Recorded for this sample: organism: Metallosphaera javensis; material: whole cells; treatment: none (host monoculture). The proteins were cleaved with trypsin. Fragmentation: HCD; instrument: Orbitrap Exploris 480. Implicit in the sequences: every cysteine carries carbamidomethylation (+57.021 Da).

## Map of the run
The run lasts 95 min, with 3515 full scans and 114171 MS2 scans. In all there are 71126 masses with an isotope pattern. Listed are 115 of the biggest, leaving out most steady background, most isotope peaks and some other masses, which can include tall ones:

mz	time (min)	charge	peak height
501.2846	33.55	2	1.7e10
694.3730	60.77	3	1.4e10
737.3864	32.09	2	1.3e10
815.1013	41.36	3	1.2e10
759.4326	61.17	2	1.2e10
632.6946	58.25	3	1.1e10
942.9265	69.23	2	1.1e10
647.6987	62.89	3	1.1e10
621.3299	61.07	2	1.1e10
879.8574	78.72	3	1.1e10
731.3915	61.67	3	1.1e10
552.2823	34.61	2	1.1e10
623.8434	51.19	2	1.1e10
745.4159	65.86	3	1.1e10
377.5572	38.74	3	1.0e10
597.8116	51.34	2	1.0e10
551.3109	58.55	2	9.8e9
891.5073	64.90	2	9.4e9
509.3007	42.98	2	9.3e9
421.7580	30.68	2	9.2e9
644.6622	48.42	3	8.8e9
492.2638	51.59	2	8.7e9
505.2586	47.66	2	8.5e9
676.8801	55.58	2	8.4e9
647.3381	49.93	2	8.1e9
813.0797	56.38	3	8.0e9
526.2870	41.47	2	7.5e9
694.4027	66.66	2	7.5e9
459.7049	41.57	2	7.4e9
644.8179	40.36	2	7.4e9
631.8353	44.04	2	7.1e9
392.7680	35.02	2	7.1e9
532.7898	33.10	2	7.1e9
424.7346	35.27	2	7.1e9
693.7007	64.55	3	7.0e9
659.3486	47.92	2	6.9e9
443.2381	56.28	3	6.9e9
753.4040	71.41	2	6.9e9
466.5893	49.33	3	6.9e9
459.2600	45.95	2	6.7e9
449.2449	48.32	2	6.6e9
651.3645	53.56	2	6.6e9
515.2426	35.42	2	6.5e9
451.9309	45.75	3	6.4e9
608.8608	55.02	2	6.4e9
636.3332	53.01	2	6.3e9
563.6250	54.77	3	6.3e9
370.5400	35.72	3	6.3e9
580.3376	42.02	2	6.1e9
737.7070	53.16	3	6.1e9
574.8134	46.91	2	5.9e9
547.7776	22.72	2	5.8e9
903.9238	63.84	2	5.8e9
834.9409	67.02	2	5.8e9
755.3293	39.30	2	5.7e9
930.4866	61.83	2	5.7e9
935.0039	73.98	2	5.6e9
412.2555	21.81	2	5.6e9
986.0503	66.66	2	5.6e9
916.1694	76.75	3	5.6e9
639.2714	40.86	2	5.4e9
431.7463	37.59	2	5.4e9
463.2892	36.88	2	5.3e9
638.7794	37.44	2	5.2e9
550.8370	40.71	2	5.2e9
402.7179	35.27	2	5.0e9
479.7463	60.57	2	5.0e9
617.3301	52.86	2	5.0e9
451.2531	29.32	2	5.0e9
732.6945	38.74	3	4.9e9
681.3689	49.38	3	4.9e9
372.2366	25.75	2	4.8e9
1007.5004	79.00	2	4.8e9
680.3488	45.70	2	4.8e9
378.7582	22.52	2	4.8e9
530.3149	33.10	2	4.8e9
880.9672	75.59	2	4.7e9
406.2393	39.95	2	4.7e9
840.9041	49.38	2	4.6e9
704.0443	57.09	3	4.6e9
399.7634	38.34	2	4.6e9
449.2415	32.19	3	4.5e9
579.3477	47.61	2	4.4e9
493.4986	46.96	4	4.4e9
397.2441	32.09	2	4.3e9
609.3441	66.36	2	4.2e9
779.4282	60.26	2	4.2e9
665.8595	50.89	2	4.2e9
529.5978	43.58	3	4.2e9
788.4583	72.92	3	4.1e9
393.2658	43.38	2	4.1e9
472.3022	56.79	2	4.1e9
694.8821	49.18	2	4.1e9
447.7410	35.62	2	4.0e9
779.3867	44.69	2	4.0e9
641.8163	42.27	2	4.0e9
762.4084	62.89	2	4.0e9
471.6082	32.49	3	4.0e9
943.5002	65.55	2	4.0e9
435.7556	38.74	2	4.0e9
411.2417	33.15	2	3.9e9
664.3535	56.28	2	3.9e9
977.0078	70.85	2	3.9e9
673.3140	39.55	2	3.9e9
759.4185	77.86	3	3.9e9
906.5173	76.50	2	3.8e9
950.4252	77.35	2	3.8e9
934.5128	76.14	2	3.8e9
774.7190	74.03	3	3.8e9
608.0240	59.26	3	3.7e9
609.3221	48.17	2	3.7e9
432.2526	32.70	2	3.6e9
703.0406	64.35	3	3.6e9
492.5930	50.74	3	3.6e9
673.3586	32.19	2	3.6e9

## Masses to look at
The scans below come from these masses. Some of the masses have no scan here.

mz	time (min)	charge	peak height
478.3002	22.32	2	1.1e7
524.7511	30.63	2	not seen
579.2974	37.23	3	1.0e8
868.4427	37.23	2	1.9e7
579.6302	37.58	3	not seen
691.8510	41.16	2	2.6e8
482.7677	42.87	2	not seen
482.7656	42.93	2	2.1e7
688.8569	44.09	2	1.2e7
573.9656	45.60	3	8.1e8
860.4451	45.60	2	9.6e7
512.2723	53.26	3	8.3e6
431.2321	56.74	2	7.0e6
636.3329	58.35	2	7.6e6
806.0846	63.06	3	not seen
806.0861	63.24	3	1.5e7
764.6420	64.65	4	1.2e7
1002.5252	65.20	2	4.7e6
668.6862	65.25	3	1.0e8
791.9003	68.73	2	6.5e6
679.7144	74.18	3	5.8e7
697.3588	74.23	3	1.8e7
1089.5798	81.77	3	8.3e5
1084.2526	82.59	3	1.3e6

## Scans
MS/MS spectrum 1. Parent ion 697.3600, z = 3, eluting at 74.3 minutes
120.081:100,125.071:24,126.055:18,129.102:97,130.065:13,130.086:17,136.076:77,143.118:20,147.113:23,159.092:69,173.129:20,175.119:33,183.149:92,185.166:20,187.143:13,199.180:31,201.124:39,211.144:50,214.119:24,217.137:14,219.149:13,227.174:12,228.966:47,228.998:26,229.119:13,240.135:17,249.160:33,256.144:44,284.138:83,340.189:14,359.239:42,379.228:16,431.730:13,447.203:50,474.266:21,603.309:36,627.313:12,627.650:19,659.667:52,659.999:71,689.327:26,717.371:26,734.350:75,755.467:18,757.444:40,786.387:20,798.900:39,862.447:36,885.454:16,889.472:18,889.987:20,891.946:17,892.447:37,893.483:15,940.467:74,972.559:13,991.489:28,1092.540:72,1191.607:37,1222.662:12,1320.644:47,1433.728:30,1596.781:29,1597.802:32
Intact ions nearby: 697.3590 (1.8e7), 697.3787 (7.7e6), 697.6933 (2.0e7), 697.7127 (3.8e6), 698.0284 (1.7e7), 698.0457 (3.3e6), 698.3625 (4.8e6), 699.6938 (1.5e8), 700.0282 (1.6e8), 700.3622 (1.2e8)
Interpretation: LPPWYLEVTEKMEDLAR, 99%
Peak annotations: 136.076 is Y immonium, 159.092 is W immonium, 173.129 is internal-VT-CO, 175.119 is y1+, 183.149 is a2+, 201.124 is internal-VT, 211.144 is b2+, 229.119 is internal-EV, 256.144 is internal-PW-CO, 284.138 is internal-PW, 359.239 is y3+, 431.730 is y7++, 447.203 is internal-PWY, 474.266 is y4+, 603.309 is y5+, 627.313 is y15+++, 627.650 is y15+++ M+1, 659.667 is y16+++, 659.999 is y16+++ M+1, 689.327 is internal-PWYLE, 717.371 is y12++, 734.350 is y6+, 786.387 is internal-PPWYLE, 798.900 is y13++, 862.447 is y7+, 891.946 is y14++, 940.467 is y15++, 991.489 is y8+, 1092.540 is y9+, 1191.607 is y10+, 1320.644 is y11+, 1433.728 is y12+, 1596.781 is y13+

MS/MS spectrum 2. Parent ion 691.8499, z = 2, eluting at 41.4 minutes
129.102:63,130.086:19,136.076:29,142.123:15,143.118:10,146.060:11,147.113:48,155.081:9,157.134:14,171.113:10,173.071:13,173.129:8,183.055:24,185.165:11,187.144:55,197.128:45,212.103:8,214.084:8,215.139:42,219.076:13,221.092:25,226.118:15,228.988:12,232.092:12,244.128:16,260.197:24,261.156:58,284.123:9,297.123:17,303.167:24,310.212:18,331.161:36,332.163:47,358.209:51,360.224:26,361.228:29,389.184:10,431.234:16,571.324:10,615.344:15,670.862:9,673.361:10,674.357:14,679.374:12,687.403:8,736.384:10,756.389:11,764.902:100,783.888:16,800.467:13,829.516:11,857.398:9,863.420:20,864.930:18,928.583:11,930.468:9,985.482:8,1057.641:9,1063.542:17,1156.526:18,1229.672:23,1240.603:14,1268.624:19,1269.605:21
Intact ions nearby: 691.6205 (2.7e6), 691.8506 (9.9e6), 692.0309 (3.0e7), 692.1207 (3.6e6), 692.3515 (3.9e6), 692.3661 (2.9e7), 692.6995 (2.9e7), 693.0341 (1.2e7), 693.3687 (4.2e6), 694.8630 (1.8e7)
Interpretation: YGVSIYEGGVPNK, 99%
Peak annotations: 129.102 is y1-H2O+, 130.086 is y1-NH3+, 136.076 is Y immonium, 147.113 is y1+, 221.092 is b2+, 244.128 is y2-NH3+, 261.156 is y2+, 358.209 is y3+, 389.184 is b4-H2O+, 571.324 is y6+, 863.420 is y8+, 1063.542 is y10+

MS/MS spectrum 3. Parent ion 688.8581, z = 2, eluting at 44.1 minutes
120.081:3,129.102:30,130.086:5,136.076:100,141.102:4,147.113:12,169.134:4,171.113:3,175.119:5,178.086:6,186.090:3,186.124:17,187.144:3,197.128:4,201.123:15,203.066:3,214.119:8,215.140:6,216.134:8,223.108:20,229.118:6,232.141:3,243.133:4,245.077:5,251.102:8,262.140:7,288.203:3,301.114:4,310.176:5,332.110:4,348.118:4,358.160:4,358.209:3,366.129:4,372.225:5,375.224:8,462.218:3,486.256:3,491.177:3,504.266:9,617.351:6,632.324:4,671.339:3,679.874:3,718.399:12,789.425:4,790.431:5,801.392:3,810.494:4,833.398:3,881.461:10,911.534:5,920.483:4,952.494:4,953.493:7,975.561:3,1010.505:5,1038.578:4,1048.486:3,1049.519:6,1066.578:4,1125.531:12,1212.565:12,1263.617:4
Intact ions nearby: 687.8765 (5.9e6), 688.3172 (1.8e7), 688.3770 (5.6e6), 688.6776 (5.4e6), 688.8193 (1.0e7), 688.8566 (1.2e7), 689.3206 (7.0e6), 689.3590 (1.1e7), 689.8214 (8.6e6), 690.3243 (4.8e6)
Interpretation: LEESGRSLEEVK picked at isotope +1, 75%
Peak annotations: 129.102 is y1-H2O+, 130.086 is y1-NH3+, 147.113 is y1+, 215.140 is a2+, 243.133 is b2+, 375.224 is y3+, 486.256 is y4-H2O+, 504.266 is y4+, 617.351 is y5+, 1212.565 is b11-NH3+

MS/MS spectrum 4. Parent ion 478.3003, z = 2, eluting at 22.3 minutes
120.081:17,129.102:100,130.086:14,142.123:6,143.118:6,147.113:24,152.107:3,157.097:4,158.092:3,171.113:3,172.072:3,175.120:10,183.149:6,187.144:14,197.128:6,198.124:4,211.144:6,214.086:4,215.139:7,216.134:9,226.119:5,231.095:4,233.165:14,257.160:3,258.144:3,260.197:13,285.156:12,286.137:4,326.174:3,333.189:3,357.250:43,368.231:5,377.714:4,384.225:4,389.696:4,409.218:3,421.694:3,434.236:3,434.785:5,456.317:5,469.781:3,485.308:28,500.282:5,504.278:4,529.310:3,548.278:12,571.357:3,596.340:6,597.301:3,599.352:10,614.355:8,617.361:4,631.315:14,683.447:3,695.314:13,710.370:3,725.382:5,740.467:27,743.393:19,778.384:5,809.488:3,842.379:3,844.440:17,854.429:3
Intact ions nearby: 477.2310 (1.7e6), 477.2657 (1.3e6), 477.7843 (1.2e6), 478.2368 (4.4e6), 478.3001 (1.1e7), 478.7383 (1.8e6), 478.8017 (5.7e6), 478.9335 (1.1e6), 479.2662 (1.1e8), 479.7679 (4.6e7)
Interpretation: SKGNIVPLK, 99%
Peak annotations: 129.102 is y1-H2O+, 130.086 is y1-NH3+, 147.113 is y1+, 198.124 is b2-H2O+, 216.134 is b2+, 260.197 is y2+, 285.156 is internal-GNI, 357.250 is y3+, 384.225 is internal-GNIV, 434.785 is y8++, 456.317 is y4+, 500.282 is b5+, 571.357 is a6+, 599.352 is b6+, 683.447 is y6+, 740.467 is y7+, 809.488 is b8+

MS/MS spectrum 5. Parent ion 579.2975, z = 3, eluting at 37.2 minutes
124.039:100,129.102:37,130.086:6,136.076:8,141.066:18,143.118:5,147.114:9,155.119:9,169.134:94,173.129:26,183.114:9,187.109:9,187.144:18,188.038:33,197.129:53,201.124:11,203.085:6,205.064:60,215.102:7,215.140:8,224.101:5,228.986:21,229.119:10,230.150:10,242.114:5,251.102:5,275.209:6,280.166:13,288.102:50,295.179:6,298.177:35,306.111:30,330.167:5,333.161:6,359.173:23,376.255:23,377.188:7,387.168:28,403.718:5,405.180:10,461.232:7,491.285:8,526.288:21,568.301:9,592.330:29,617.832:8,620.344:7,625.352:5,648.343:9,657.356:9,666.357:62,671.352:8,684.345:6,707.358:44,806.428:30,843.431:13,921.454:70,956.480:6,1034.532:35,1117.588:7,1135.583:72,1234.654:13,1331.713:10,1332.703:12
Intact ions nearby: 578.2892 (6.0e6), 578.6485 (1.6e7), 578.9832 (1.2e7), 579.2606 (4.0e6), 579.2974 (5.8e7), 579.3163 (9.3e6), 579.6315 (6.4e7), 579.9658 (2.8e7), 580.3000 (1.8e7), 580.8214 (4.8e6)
Interpretation: GM[+15.9949]TVPVTLDVDTDTKK, 99%
Peak annotations: 129.102 is y1-H2O+, 130.086 is y1-NH3+, 141.066 is b2-CH4SO+, 147.114 is y1+, 169.134 is internal-VP-CO, 173.129 is internal-TV-CO, 183.114 is internal-TV-H2O, 187.109 is internal-DV-CO, 187.144 is internal-TL-CO, 197.129 is internal-VP, 201.124 is internal-TV, 205.064 is b2+, 215.102 is internal-DV, 215.140 is internal-TL, 229.119 is internal-LD, 230.150 is internal-TK, 242.114 is b3-CH4SO+, 275.209 is y2+, 280.166 is internal-TVP-H2O, 288.102 is b3-H2O+, 298.177 is internal-TVP, 306.111 is b3+, 330.167 is internal-TLD, 376.255 is y3+, 377.188 is a4+, 387.168 is b4-H2O+, 403.718 is y7++, 405.180 is b4+, 461.232 is y8++, 491.285 is y4+, 526.288 is internal-PVTLD, 568.301 is y10++, 592.330 is y5+, 617.832 is y11++, 625.352 is internal-PVTLDV, 657.356 is y12-H2O++, 666.357 is y12++, 684.345 is b7-H2O+, 707.358 is y6+, 806.428 is y7+, 921.454 is y8+, 1034.532 is y9+, 1117.588 is y10-H2O+, 1135.583 is y10+, 1234.654 is y11+, 1331.713 is y12+

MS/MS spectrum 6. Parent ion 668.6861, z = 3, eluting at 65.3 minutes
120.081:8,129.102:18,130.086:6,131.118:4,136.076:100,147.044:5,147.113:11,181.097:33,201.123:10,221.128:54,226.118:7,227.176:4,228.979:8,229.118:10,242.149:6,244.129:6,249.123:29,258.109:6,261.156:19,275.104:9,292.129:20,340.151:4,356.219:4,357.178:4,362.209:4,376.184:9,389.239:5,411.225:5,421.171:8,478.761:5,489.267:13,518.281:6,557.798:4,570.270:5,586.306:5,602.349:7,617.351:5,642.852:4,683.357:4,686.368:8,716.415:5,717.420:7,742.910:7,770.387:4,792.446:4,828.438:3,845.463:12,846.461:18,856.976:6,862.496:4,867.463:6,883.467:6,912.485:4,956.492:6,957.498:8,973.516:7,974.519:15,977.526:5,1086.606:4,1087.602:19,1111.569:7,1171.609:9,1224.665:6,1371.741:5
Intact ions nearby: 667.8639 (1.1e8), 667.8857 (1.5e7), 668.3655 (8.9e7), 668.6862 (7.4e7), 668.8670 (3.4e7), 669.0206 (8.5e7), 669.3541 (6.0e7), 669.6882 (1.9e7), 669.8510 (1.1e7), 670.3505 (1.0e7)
Interpretation: no confident match

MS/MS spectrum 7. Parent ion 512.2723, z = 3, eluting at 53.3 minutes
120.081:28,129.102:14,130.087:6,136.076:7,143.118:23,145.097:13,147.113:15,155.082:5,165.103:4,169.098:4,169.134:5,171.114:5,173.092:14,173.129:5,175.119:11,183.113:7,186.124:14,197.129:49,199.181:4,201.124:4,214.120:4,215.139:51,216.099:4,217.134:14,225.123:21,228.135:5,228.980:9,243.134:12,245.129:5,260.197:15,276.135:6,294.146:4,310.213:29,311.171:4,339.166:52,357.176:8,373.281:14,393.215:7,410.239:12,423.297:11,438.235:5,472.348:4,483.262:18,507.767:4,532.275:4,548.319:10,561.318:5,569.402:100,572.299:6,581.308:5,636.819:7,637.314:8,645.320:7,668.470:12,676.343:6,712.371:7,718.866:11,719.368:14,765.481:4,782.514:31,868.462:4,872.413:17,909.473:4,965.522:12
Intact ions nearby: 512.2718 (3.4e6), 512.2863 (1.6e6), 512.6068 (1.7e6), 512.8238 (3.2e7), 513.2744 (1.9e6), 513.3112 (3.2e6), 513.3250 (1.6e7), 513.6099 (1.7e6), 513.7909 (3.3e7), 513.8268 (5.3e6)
Interpretation: QVFQLDKDWLSR, 70% or ELGVRRFETNEGK, 5%
Peak annotations (first sequence): 120.081 is F immonium, 175.119 is y1+, 228.135 is b2+, 245.129 is y2-NH3+, 507.767 is y8-H2O++, 561.318 is y4+, 572.299 is y9-NH3++, 676.343 is y5+

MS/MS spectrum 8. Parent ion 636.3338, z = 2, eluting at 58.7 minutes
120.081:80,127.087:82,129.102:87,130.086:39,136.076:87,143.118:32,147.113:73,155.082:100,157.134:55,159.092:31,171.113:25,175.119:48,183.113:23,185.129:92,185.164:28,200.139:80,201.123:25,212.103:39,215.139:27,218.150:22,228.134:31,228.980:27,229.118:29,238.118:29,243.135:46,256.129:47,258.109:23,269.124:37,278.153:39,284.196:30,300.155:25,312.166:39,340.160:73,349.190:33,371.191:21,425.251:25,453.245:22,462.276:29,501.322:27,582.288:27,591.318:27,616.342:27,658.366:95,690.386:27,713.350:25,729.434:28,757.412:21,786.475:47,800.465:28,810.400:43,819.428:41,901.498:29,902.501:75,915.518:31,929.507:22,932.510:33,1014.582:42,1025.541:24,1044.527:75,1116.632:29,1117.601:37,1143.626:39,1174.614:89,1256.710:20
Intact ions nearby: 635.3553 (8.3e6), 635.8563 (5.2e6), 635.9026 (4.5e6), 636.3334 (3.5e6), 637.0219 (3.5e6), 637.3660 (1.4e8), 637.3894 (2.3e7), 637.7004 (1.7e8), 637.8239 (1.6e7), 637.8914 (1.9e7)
Interpretation: PGGGAIEVELAMK, 99%
Peak annotations: 127.087 is a2+, 129.102 is y1-H2O+, 130.086 is y1-NH3+, 147.113 is y1+, 155.082 is b2+, 212.103 is b3+, 269.124 is b4+, 278.153 is y2+, 312.166 is a5+, 340.160 is b5+, 349.190 is y3+, 371.191 is internal-GAIE, 425.251 is a6+, 453.245 is b6+, 462.276 is y4+, 582.288 is b7+, 591.318 is y5+, 690.386 is y6+, 810.400 is b9+, 819.428 is y7+, 932.510 is y8+, 1117.601 is y11+, 1174.614 is y12+

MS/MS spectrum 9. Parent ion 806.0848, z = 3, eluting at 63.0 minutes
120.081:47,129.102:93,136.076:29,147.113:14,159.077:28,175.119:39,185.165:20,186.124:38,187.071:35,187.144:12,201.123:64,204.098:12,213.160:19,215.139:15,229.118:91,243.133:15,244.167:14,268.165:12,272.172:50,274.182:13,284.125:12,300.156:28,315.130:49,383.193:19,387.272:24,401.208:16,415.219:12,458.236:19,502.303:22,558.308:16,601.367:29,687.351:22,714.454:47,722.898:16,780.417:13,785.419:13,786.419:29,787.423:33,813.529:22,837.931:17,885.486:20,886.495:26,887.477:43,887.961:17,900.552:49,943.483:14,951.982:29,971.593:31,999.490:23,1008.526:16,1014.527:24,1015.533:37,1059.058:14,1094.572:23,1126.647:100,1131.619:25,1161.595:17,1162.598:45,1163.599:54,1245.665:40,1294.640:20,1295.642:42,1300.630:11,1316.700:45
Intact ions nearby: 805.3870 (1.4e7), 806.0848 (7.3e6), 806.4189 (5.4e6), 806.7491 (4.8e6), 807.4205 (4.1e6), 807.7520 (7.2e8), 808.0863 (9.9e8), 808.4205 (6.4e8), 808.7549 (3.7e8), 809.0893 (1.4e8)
Interpretation: VEATLEVDDKANCASVLVDVIR, 99%
Peak annotations: 159.077 is internal-AS, 175.119 is y1+, 185.165 is internal-VL-CO, 187.144 is internal-TL-CO, 201.123 is a2+, 213.160 is internal-VL, 215.139 is internal-TL, 229.118 is b2+, 243.133 is internal-LE, 300.156 is b3+, 383.193 is b4-H2O+, 387.272 is y3+, 401.208 is b4+, 415.219 is internal-EATL, 502.303 is y4+, 601.367 is y5+, 714.454 is y6+, 722.898 is y13++, 780.417 is y14++, 813.529 is y7+, 837.931 is y15++, 900.552 is y8+, 943.483 is y17-NH3++, 951.982 is y17++, 971.593 is y9+, 1008.526 is y18++, 1059.058 is y19++, 1094.572 is y20++, 1131.619 is y10+, 1245.665 is y11+, 1316.700 is y12+

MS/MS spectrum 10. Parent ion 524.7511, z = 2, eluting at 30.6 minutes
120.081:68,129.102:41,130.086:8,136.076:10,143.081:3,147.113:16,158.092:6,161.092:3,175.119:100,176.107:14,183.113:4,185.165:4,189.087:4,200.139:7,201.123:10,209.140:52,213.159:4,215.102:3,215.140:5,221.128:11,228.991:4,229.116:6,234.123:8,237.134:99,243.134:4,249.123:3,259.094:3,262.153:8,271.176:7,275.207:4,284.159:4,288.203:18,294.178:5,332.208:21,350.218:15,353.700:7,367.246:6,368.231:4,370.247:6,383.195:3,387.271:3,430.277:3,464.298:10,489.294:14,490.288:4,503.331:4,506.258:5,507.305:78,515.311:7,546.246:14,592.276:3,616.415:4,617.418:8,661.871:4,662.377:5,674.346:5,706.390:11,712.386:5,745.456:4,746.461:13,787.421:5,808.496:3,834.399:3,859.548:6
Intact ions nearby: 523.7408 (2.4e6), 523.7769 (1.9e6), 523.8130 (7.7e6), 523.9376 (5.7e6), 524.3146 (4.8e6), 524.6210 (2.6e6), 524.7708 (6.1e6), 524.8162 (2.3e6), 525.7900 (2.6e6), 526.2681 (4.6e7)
Interpretation: none found

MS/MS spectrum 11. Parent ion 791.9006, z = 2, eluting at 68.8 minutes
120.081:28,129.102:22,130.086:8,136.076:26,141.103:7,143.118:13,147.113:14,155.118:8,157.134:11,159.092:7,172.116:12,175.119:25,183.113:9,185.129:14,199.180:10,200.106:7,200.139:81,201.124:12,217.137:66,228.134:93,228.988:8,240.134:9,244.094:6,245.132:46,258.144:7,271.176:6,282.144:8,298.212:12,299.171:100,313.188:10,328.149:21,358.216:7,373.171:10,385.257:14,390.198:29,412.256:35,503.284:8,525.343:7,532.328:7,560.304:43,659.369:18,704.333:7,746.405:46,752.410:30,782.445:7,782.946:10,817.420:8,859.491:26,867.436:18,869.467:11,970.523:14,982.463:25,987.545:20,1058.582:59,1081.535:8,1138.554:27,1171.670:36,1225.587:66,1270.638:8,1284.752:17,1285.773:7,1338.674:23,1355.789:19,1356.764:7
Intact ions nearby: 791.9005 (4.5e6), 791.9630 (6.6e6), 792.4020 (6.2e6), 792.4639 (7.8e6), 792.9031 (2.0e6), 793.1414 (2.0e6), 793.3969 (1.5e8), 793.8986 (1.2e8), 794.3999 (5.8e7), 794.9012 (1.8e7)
Interpretation: MLISGVDDGYFPLR, 99%
Peak annotations: 120.081 is F immonium, 136.076 is Y immonium, 175.119 is y1+, 217.137 is a2+, 240.134 is internal-ISG-H2O, 245.132 is b2+, 258.144 is internal-ISG, 271.176 is y2-NH3+, 358.216 is b3+, 385.257 is y3+, 532.328 is y4+, 752.410 is y6+, 867.436 is y7+, 982.463 is y8+, 1081.535 is y9+, 1138.554 is y10+, 1225.587 is y11+, 1338.674 is y12+
Further peaks fit a co-eluting peptide: NIALLAQISVGINEK, 2+, precursor 791.96. Ions: 147.113 is y1+, 228.134 is b2+, 299.171 is b3+, 390.198 is y3+, 412.256 is b4+, 503.284 is y4+, 525.343 is b5+, 560.304 is y5+, 659.369 is y6+, 746.405 is y7+, 859.491 is y8+, 987.545 is y9+, 1058.582 is y10+, 1171.670 is y11+, 1284.752 is y12+, 1355.789 is y13+

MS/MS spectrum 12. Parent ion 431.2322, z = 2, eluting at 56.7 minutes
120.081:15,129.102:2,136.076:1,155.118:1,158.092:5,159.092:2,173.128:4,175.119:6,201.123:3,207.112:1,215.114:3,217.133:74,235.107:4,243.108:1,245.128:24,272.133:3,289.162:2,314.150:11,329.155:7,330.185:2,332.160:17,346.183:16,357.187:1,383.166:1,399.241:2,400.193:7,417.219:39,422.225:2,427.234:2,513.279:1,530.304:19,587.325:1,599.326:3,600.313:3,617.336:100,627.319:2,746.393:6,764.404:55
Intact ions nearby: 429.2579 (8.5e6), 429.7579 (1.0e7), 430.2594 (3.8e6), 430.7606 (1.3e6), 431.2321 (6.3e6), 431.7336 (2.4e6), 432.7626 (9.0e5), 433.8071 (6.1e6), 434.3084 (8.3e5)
Interpretation: PFSIAGGGR, 99%
Peak annotations: 120.081 is F immonium, 158.092 is y1-NH3+, 173.128 is internal-SI-CO, 175.119 is y1+, 201.123 is internal-SI, 207.112 is internal-FS-CO, 215.114 is y2-NH3+, 217.133 is a2+, 235.107 is internal-FS, 243.108 is internal-AGGG, 245.128 is b2+, 272.133 is y3-NH3+, 289.162 is y3+, 314.150 is b3-H2O+, 329.155 is y4-NH3+, 332.160 is b3+, 346.183 is y4+, 400.193 is y5-NH3+, 417.219 is y5+, 422.225 is precursor-H2O++, 427.234 is b4-H2O+, 513.279 is y6-NH3+, 530.304 is y6+, 599.326 is y7-H2O+, 600.313 is y7-NH3+, 617.336 is y7+, 746.393 is y8-H2O+, 764.404 is y8+

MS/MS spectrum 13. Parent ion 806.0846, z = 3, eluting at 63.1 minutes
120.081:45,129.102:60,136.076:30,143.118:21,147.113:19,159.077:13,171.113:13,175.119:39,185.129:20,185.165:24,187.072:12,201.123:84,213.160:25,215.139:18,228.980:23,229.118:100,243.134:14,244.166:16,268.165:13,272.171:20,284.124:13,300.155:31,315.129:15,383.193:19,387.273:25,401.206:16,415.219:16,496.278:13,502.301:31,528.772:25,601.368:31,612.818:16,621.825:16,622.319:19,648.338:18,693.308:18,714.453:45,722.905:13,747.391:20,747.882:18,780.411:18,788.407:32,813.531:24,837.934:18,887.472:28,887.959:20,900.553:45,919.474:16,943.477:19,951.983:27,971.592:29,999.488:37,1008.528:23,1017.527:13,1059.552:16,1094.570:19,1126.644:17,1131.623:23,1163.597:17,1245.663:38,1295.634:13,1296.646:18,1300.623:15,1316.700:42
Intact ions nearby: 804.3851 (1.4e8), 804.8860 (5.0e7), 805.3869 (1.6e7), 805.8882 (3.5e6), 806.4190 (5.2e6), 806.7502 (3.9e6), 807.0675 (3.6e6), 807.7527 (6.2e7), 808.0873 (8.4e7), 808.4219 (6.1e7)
The same precursor as scan 9 and at about the same time. Shared peaks include that scan's y11+, y12+, y13++, y14++, y15++, y17++, y18++ and y20++.
Interpretation: VEATLEVDDKANCASVLVDVIR, 99%
Peak annotations: 159.077 is internal-AS, 175.119 is y1+, 185.165 is internal-VL-CO, 201.123 is a2+, 213.160 is internal-VL, 215.139 is internal-TL, 229.118 is b2+, 243.134 is internal-LE, 300.155 is b3+, 383.193 is b4-H2O+, 387.273 is y3+, 401.206 is b4+, 415.219 is internal-EATL, 496.278 is b5-H2O+, 502.301 is y4+, 601.368 is y5+, 714.453 is y6+, 722.905 is y13++, 780.411 is y14++, 813.531 is y7+, 837.934 is y15++, 887.472 is y16++, 900.553 is y8+, 943.477 is y17-NH3++, 951.983 is y17++, 971.592 is y9+, 1008.528 is y18++, 1094.570 is y20++, 1131.623 is y10+, 1245.663 is y11+, 1316.700 is y12+

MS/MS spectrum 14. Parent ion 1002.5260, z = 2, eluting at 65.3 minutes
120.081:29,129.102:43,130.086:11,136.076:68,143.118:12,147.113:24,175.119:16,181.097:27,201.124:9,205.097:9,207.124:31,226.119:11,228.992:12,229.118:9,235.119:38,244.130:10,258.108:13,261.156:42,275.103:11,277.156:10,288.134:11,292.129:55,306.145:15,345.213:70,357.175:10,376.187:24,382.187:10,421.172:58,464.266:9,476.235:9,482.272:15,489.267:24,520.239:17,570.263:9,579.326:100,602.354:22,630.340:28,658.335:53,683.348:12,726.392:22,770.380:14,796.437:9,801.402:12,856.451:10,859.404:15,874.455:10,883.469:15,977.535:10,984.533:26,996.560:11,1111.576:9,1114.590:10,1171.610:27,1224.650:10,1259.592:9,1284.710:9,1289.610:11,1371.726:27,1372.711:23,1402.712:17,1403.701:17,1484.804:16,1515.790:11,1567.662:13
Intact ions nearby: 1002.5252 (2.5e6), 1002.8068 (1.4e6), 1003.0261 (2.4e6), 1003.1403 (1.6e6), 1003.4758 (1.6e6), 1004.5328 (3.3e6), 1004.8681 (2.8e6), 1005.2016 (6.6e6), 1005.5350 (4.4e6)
Interpretation: no confident match

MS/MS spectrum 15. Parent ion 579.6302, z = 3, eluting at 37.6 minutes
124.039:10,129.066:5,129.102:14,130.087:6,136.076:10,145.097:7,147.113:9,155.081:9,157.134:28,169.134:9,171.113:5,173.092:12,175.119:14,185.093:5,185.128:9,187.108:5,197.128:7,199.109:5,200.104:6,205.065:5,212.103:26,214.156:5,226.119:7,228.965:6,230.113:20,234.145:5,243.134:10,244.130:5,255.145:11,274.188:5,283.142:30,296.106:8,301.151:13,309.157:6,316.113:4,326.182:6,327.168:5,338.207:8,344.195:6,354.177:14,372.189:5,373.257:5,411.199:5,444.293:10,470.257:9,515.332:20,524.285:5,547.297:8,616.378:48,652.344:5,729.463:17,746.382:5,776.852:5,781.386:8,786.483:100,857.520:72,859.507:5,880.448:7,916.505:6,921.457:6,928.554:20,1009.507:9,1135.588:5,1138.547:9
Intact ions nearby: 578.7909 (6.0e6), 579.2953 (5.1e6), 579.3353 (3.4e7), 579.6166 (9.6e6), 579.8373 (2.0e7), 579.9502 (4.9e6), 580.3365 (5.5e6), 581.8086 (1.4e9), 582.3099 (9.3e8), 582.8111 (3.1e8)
Interpretation: GM[+15.9949]TVPVTLDVDTDTKK picked at isotope +1, 45%
Peak annotations: 129.102 is y1-H2O+, 130.087 is y1-NH3+, 147.113 is y1+, 205.065 is b2+, 354.177 is y6++, 921.457 is y8+, 1135.588 is y10+

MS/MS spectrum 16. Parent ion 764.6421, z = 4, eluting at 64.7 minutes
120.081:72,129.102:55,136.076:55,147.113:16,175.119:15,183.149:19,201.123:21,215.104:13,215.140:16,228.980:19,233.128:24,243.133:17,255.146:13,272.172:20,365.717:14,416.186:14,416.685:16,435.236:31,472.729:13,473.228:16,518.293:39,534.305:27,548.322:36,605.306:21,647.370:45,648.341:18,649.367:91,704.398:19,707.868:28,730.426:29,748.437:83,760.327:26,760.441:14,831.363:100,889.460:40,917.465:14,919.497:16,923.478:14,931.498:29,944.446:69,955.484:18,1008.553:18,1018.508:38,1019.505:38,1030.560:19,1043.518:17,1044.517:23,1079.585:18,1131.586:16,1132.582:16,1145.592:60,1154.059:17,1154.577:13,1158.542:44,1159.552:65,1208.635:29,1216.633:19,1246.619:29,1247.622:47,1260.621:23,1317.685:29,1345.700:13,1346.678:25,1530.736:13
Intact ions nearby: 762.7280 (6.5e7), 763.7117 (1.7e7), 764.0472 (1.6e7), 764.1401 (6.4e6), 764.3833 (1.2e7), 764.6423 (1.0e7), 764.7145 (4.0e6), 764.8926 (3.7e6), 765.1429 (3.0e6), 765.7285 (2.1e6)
Interpretation: RTYIITPYAEFIFKDPEGNVTYYPR picked at isotope +2, 90%
Peak annotations: 120.081 is F immonium, 136.076 is Y immonium, 175.119 is y1+, 255.146 is y2-NH3+, 272.172 is y2+, 365.717 is b6-H2O++, 435.236 is y3+, 534.305 is b4+, 730.426 is b6-H2O+, 748.437 is b6+, 1008.553 is b8+, 1079.585 is b9+, 1208.635 is b10+, 1260.621 is y21++

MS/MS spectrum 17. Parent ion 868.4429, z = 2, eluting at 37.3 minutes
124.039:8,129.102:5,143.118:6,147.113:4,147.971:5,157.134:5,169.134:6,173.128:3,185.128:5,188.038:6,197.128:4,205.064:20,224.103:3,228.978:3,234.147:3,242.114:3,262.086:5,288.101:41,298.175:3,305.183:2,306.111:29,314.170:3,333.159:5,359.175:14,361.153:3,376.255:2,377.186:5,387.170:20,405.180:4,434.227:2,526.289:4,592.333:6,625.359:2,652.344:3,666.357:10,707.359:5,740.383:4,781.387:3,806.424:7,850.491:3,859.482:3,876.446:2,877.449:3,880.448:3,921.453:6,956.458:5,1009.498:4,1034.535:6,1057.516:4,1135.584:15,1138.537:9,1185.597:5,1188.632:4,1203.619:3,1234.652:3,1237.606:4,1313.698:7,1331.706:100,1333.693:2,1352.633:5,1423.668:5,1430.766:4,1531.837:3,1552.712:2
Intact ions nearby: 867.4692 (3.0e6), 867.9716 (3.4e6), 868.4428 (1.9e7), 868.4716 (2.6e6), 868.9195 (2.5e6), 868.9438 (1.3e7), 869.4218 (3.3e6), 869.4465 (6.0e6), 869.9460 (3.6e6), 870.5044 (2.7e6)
The same neutral mass as scan 5, in a different charge state and at about the same time. Recurring here: scan 5's y6+, y7+, y8+, y9+, y10+, y11+, y12+ and y12++.
Interpretation: GM[+15.9949]TVPVTLDVDTDTKK, 99%
Peak annotations: 129.102 is y1-H2O+, 147.113 is y1+, 169.134 is internal-VP-CO, 197.128 is internal-VP, 205.064 is b2+, 242.114 is b3-CH4SO+, 288.101 is b3-H2O+, 298.175 is internal-TVP, 306.111 is b3+, 376.255 is y3+, 377.186 is a4+, 387.170 is b4-H2O+, 405.180 is b4+, 526.289 is internal-PVTLD, 592.333 is y5+, 625.359 is internal-PVTLDV, 666.357 is y12++, 707.359 is y6+, 806.424 is y7+, 921.453 is y8+, 1034.535 is y9+, 1135.584 is y10+, 1234.652 is y11+, 1313.698 is y12-H2O+, 1331.706 is y12+, 1430.766 is y13+
Further peaks fit a co-eluting peptide: ALEADVEEVEYREGK, 2+, precursor 868.92. Ions: 185.128 is b2+, 314.170 is b3+, 652.344 is y5+, 781.387 is y6+, 880.448 is y7+, 956.458 is b9+, 1009.498 is y8+, 1138.537 is y9+, 1237.606 is y10+, 1352.633 is y11+, 1423.668 is y12+, 1552.712 is y13+

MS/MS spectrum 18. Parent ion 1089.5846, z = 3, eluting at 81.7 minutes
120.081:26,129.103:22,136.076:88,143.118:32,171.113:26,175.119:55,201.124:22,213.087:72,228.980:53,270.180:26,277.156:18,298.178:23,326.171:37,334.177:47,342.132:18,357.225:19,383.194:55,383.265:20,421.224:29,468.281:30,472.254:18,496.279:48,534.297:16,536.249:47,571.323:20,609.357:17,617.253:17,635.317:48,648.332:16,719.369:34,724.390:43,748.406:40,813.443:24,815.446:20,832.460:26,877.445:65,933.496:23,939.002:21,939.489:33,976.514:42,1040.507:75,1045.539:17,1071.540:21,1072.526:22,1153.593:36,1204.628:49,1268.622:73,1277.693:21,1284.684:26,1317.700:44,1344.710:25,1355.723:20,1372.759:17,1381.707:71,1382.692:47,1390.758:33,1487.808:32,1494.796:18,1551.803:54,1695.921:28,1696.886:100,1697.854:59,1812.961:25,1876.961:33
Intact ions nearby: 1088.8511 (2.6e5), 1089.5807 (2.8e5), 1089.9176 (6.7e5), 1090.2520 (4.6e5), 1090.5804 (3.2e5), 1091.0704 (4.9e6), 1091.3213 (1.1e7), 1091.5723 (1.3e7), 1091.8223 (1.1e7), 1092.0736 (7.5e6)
Interpretation: AVYLSGGALTSSLGLPDIGIIDLYELVDM[+15.9949]VR, 90%
Peak annotations: 136.076 is Y immonium, 143.118 is a2+, 171.113 is b2+, 175.119 is y1+, 201.124 is internal-LS, 213.087 is internal-PD, 277.156 is internal-YL, 326.171 is internal-LPD, 334.177 is b3+, 357.225 is y3-CH4SO+, 383.194 is internal-GLPD, 421.224 is y3+, 472.254 is y4-CH4SO+, 496.279 is internal-PDIGI, 534.297 is b5+, 536.249 is y4+, 571.323 is y5-CH4SO+, 609.357 is internal-PDIGII, 635.317 is y5+, 648.332 is b7+, 719.369 is b8+, 748.406 is y6+, 813.443 is y7-CH4SO+, 832.460 is b9+, 877.445 is y7+, 933.496 is b10+, 939.002 is y16++, 976.514 is y8-CH4SO+, 1040.507 is y8+, 1153.593 is y9+, 1204.628 is y10-CH4SO+, 1268.622 is y10+, 1277.693 is b14+, 1317.700 is y11-CH4SO+, 1372.759 is b15-H2O+, 1381.707 is y11+, 1390.758 is b15+, 1487.808 is b16+, 1494.796 is y12+, 1551.803 is y13+, 1876.961 is y16+

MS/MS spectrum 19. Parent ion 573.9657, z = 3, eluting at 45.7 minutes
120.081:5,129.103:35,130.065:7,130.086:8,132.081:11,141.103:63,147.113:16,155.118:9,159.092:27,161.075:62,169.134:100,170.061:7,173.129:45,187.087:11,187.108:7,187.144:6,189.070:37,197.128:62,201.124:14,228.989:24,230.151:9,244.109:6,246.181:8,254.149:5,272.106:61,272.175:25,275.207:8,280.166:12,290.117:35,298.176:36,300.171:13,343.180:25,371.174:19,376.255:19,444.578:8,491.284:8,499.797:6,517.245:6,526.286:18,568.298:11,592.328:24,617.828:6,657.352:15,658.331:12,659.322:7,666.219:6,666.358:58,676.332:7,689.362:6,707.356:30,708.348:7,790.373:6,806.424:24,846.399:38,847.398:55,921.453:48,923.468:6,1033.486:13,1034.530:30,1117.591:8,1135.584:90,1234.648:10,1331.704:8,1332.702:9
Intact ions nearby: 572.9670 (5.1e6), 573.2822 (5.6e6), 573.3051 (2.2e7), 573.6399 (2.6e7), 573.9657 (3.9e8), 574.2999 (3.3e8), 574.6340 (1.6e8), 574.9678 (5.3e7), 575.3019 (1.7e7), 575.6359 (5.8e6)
Compared with scan 5, this peptide measures about 16.00 Da lighter. Recurring here: that scan's y8+, y9+, y10+, y10++, y11+, y11++, y12+ and y12++. Moved by the same mass: that scan's b2+ to 189.070, b3+ to 290.117.
Interpretation: GMTVPVTLDVDTDTKK, 99%
Peak annotations: 129.103 is y1-H2O+, 130.086 is y1-NH3+, 147.113 is y1+, 161.075 is a2+, 169.134 is internal-VP-CO, 173.129 is internal-TV-CO, 189.070 is b2+, 197.128 is internal-VP, 201.124 is internal-TV, 230.151 is internal-TK, 272.106 is b3-H2O+, 275.207 is y2+, 280.166 is internal-TVP-H2O, 290.117 is b3+, 298.176 is internal-TVP, 371.174 is b4-H2O+, 376.255 is y3+, 491.284 is y4+, 526.286 is internal-PVTLD, 568.298 is y10++, 592.328 is y5+, 617.828 is y11++, 657.352 is y12-H2O++, 666.358 is y12++, 707.356 is y6+, 806.424 is y7+, 921.453 is y8+, 1034.530 is y9+, 1117.591 is y10-H2O+, 1135.584 is y10+, 1234.648 is y11+, 1331.704 is y12+, 1332.702 is y12+ M+1

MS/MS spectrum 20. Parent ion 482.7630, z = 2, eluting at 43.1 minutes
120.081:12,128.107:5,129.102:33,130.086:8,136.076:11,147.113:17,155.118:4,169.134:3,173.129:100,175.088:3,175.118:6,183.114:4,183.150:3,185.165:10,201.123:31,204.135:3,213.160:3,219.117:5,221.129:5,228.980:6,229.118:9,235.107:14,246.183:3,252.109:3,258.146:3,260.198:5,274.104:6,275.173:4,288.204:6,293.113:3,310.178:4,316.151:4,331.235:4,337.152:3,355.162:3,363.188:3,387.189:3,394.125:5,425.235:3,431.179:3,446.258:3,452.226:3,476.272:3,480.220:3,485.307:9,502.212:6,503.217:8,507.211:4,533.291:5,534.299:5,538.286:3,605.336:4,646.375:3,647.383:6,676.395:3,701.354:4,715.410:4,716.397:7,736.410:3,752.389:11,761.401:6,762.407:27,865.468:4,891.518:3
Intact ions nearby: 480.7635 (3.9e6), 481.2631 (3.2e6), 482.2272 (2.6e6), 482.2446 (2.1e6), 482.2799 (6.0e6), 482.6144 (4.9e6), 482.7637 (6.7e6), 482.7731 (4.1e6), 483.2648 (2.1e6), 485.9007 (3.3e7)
Interpretation: DLNHPLAGK, 98%
Peak annotations: 129.102 is y1-H2O+, 130.086 is y1-NH3+, 147.113 is y1+, 201.123 is a2+, 204.135 is y2+, 229.118 is b2+, 258.146 is y3-NH3+, 275.173 is y3+, 452.226 is a4+, 480.220 is b4+, 485.307 is y5+, 605.336 is y6-NH3+, 736.410 is y7+, 761.401 is b7+

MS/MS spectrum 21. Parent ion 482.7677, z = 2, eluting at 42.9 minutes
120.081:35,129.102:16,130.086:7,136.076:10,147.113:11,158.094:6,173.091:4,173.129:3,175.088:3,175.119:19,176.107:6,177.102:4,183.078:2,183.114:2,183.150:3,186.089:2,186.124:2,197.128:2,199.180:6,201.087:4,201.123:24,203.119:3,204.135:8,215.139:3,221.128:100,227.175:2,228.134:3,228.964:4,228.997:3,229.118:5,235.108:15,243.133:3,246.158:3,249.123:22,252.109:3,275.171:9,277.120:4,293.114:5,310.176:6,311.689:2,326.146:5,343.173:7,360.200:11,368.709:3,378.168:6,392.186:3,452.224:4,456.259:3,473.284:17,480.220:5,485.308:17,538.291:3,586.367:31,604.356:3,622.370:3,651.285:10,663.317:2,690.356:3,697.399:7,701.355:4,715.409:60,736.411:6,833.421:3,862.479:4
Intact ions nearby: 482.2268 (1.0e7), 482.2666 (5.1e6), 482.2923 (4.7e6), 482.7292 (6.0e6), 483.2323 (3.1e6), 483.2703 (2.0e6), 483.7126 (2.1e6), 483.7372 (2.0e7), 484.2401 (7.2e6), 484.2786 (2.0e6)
Same precursor as scan 20 and at about the same time. The peaks in common include scan 20's b2+, b4+, y1+, y2+, y3+, y5+ and y7+.
Interpretation: DLNHPLAGK, 90%
Peak annotations: 129.102 is y1-H2O+, 130.086 is y1-NH3+, 147.113 is y1+, 186.124 is y2-H2O+, 201.123 is a2+, 204.135 is y2+, 229.118 is b2+, 275.171 is y3+, 311.689 is y6++, 360.200 is y7-NH3++, 368.709 is y7++, 452.224 is a4+, 480.220 is b4+, 485.308 is y5+, 622.370 is y6+, 690.356 is b6+, 736.411 is y7+

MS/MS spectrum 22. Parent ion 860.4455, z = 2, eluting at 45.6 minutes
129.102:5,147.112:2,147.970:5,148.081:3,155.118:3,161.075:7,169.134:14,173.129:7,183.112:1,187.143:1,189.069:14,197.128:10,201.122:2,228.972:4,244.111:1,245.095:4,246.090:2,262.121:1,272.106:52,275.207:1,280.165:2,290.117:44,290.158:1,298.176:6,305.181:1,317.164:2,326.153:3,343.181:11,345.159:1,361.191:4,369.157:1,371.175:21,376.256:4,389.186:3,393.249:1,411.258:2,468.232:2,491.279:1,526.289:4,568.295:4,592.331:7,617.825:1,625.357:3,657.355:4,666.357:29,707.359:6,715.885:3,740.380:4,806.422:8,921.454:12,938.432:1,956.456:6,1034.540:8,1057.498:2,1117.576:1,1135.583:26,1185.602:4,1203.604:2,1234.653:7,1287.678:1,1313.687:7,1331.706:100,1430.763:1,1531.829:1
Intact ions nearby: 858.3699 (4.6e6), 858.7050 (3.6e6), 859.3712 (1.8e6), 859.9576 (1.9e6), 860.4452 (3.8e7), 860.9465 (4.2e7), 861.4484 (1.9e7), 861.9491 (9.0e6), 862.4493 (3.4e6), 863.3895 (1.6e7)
Same neutral mass as scan 19, in a different charge state and at about the same time. Recurring here: that scan's y8+, y9+, y10+, y10++, y11+, y11++, y12+ and y12++.
Interpretation: GMTVPVTLDVDTDTKK, 99%
Peak annotations: 129.102 is y1-H2O+, 147.112 is y1+, 161.075 is a2+, 169.134 is internal-VP-CO, 173.129 is internal-TV-CO, 183.112 is internal-TV-H2O, 189.069 is b2+, 197.128 is internal-VP, 201.122 is internal-TV, 262.121 is a3+, 272.106 is b3-H2O+, 275.207 is y2+, 280.165 is internal-TVP-H2O, 290.117 is b3+, 298.176 is internal-TVP, 361.191 is a4+, 371.175 is b4-H2O+, 376.256 is y3+, 389.186 is b4+, 411.258 is internal-PVTL, 468.232 is b5-H2O+, 491.279 is y4+, 526.289 is internal-PVTLD, 568.295 is y10++, 592.331 is y5+, 617.825 is y11++, 625.357 is internal-PVTLDV, 657.355 is y12-H2O++, 666.357 is y12++, 707.359 is y6+, 715.885 is y13++, 806.422 is y7+, 921.454 is y8+, 1034.540 is y9+, 1117.576 is y10-H2O+, 1135.583 is y10+, 1234.653 is y11+, 1313.687 is y12-H2O+, 1331.706 is y12+, 1430.763 is y13+, 1531.829 is y14+

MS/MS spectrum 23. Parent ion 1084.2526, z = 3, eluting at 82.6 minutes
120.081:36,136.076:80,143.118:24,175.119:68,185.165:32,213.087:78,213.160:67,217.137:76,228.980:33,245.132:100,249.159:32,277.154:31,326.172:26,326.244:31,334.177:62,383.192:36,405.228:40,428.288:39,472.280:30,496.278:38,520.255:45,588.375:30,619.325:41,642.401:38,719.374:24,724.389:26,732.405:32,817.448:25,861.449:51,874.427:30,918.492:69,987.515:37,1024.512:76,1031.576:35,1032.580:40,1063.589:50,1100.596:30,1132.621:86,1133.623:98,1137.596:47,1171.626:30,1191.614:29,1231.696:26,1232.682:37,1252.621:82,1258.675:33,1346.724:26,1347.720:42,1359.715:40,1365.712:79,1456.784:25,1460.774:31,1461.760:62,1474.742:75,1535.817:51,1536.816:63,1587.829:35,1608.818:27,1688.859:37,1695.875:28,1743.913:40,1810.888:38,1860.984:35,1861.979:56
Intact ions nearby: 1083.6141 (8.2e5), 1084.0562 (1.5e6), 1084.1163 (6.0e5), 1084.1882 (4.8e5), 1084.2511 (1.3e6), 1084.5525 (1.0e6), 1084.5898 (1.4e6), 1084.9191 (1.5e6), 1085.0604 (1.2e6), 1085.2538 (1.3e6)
Compared with scan 18, the neutral mass is about 16.00 Da lighter. Recurring here: scan 18's b3+, b8+ and y1+. Moved by the same mass: that scan's y3+ to 405.228, y4+ to 520.255, y5+ to 619.325, y6+ to 732.405, y7+ to 861.449.
Interpretation: AVYLSGGALTSSLGLPDIGIIDLYELVDMVR, 99%
Peak annotations: 136.076 is Y immonium, 143.118 is a2+, 175.119 is y1+, 326.172 is internal-LPD, 334.177 is b3+, 383.192 is internal-GLPD, 405.228 is y3+, 496.278 is internal-PDIGI, 520.255 is y4+, 619.325 is y5+, 719.374 is b8+, 732.405 is y6+, 861.449 is y7+, 1024.512 is y8+, 1063.589 is y19-H2O++, 1137.596 is y9+, 1252.621 is y10+, 1365.712 is y11+, 1460.774 is y12-H2O+, 1461.760 is y12-NH3+, 1535.817 is y13+, 1536.816 is y13+ M+1, 1860.984 is y16+, 1861.979 is y16+ M+1
Further peaks fit a co-eluting peptide: MLIDSFNDVTITNDGATIVK, 2+, precursor 1084.04. Ions: 245.132 is b2+, 588.375 is y6+, 817.448 is y8+, 918.492 is y9+, 1031.576 is y10+, 1132.621 is y11+, 1231.696 is y12+, 1346.724 is y13+

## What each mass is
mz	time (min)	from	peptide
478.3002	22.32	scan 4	SKGNIVPLK
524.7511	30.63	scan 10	no label
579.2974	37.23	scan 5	GM[+15.9949]TVPVTLDVDTDTKK
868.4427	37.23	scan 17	GM[+15.9949]TVPVTLDVDTDTKK
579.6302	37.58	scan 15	GM[+15.9949]TVPVTLDVDTDTKK picked at isotope +1 (only a guess)
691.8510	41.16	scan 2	YGVSIYEGGVPNK
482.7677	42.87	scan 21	DLNHPLAGK
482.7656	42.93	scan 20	DLNHPLAGK
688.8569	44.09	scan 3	LEESGRSLEEVK picked at isotope +1 (uncertain)
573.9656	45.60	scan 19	GMTVPVTLDVDTDTKK
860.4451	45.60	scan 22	GMTVPVTLDVDTDTKK
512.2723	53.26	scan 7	QVFQLDKDWLSR (uncertain)
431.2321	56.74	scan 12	PFSIAGGGR
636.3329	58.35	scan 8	PGGGAIEVELAMK
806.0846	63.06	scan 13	VEATLEVDDKANCASVLVDVIR
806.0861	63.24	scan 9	VEATLEVDDKANCASVLVDVIR
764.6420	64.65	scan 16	RTYIITPYAEFIFKDPEGNVTYYPR picked at isotope +2
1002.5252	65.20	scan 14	no label
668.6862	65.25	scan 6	no label
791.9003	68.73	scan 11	MLISGVDDGYFPLR
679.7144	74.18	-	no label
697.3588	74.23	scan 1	LPPWYLEVTEKMEDLAR
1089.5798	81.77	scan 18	AVYLSGGALTSSLGLPDIGIIDLYELVDM[+15.9949]VR
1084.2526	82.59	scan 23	AVYLSGGALTSSLGLPDIGIIDLYELVDMVR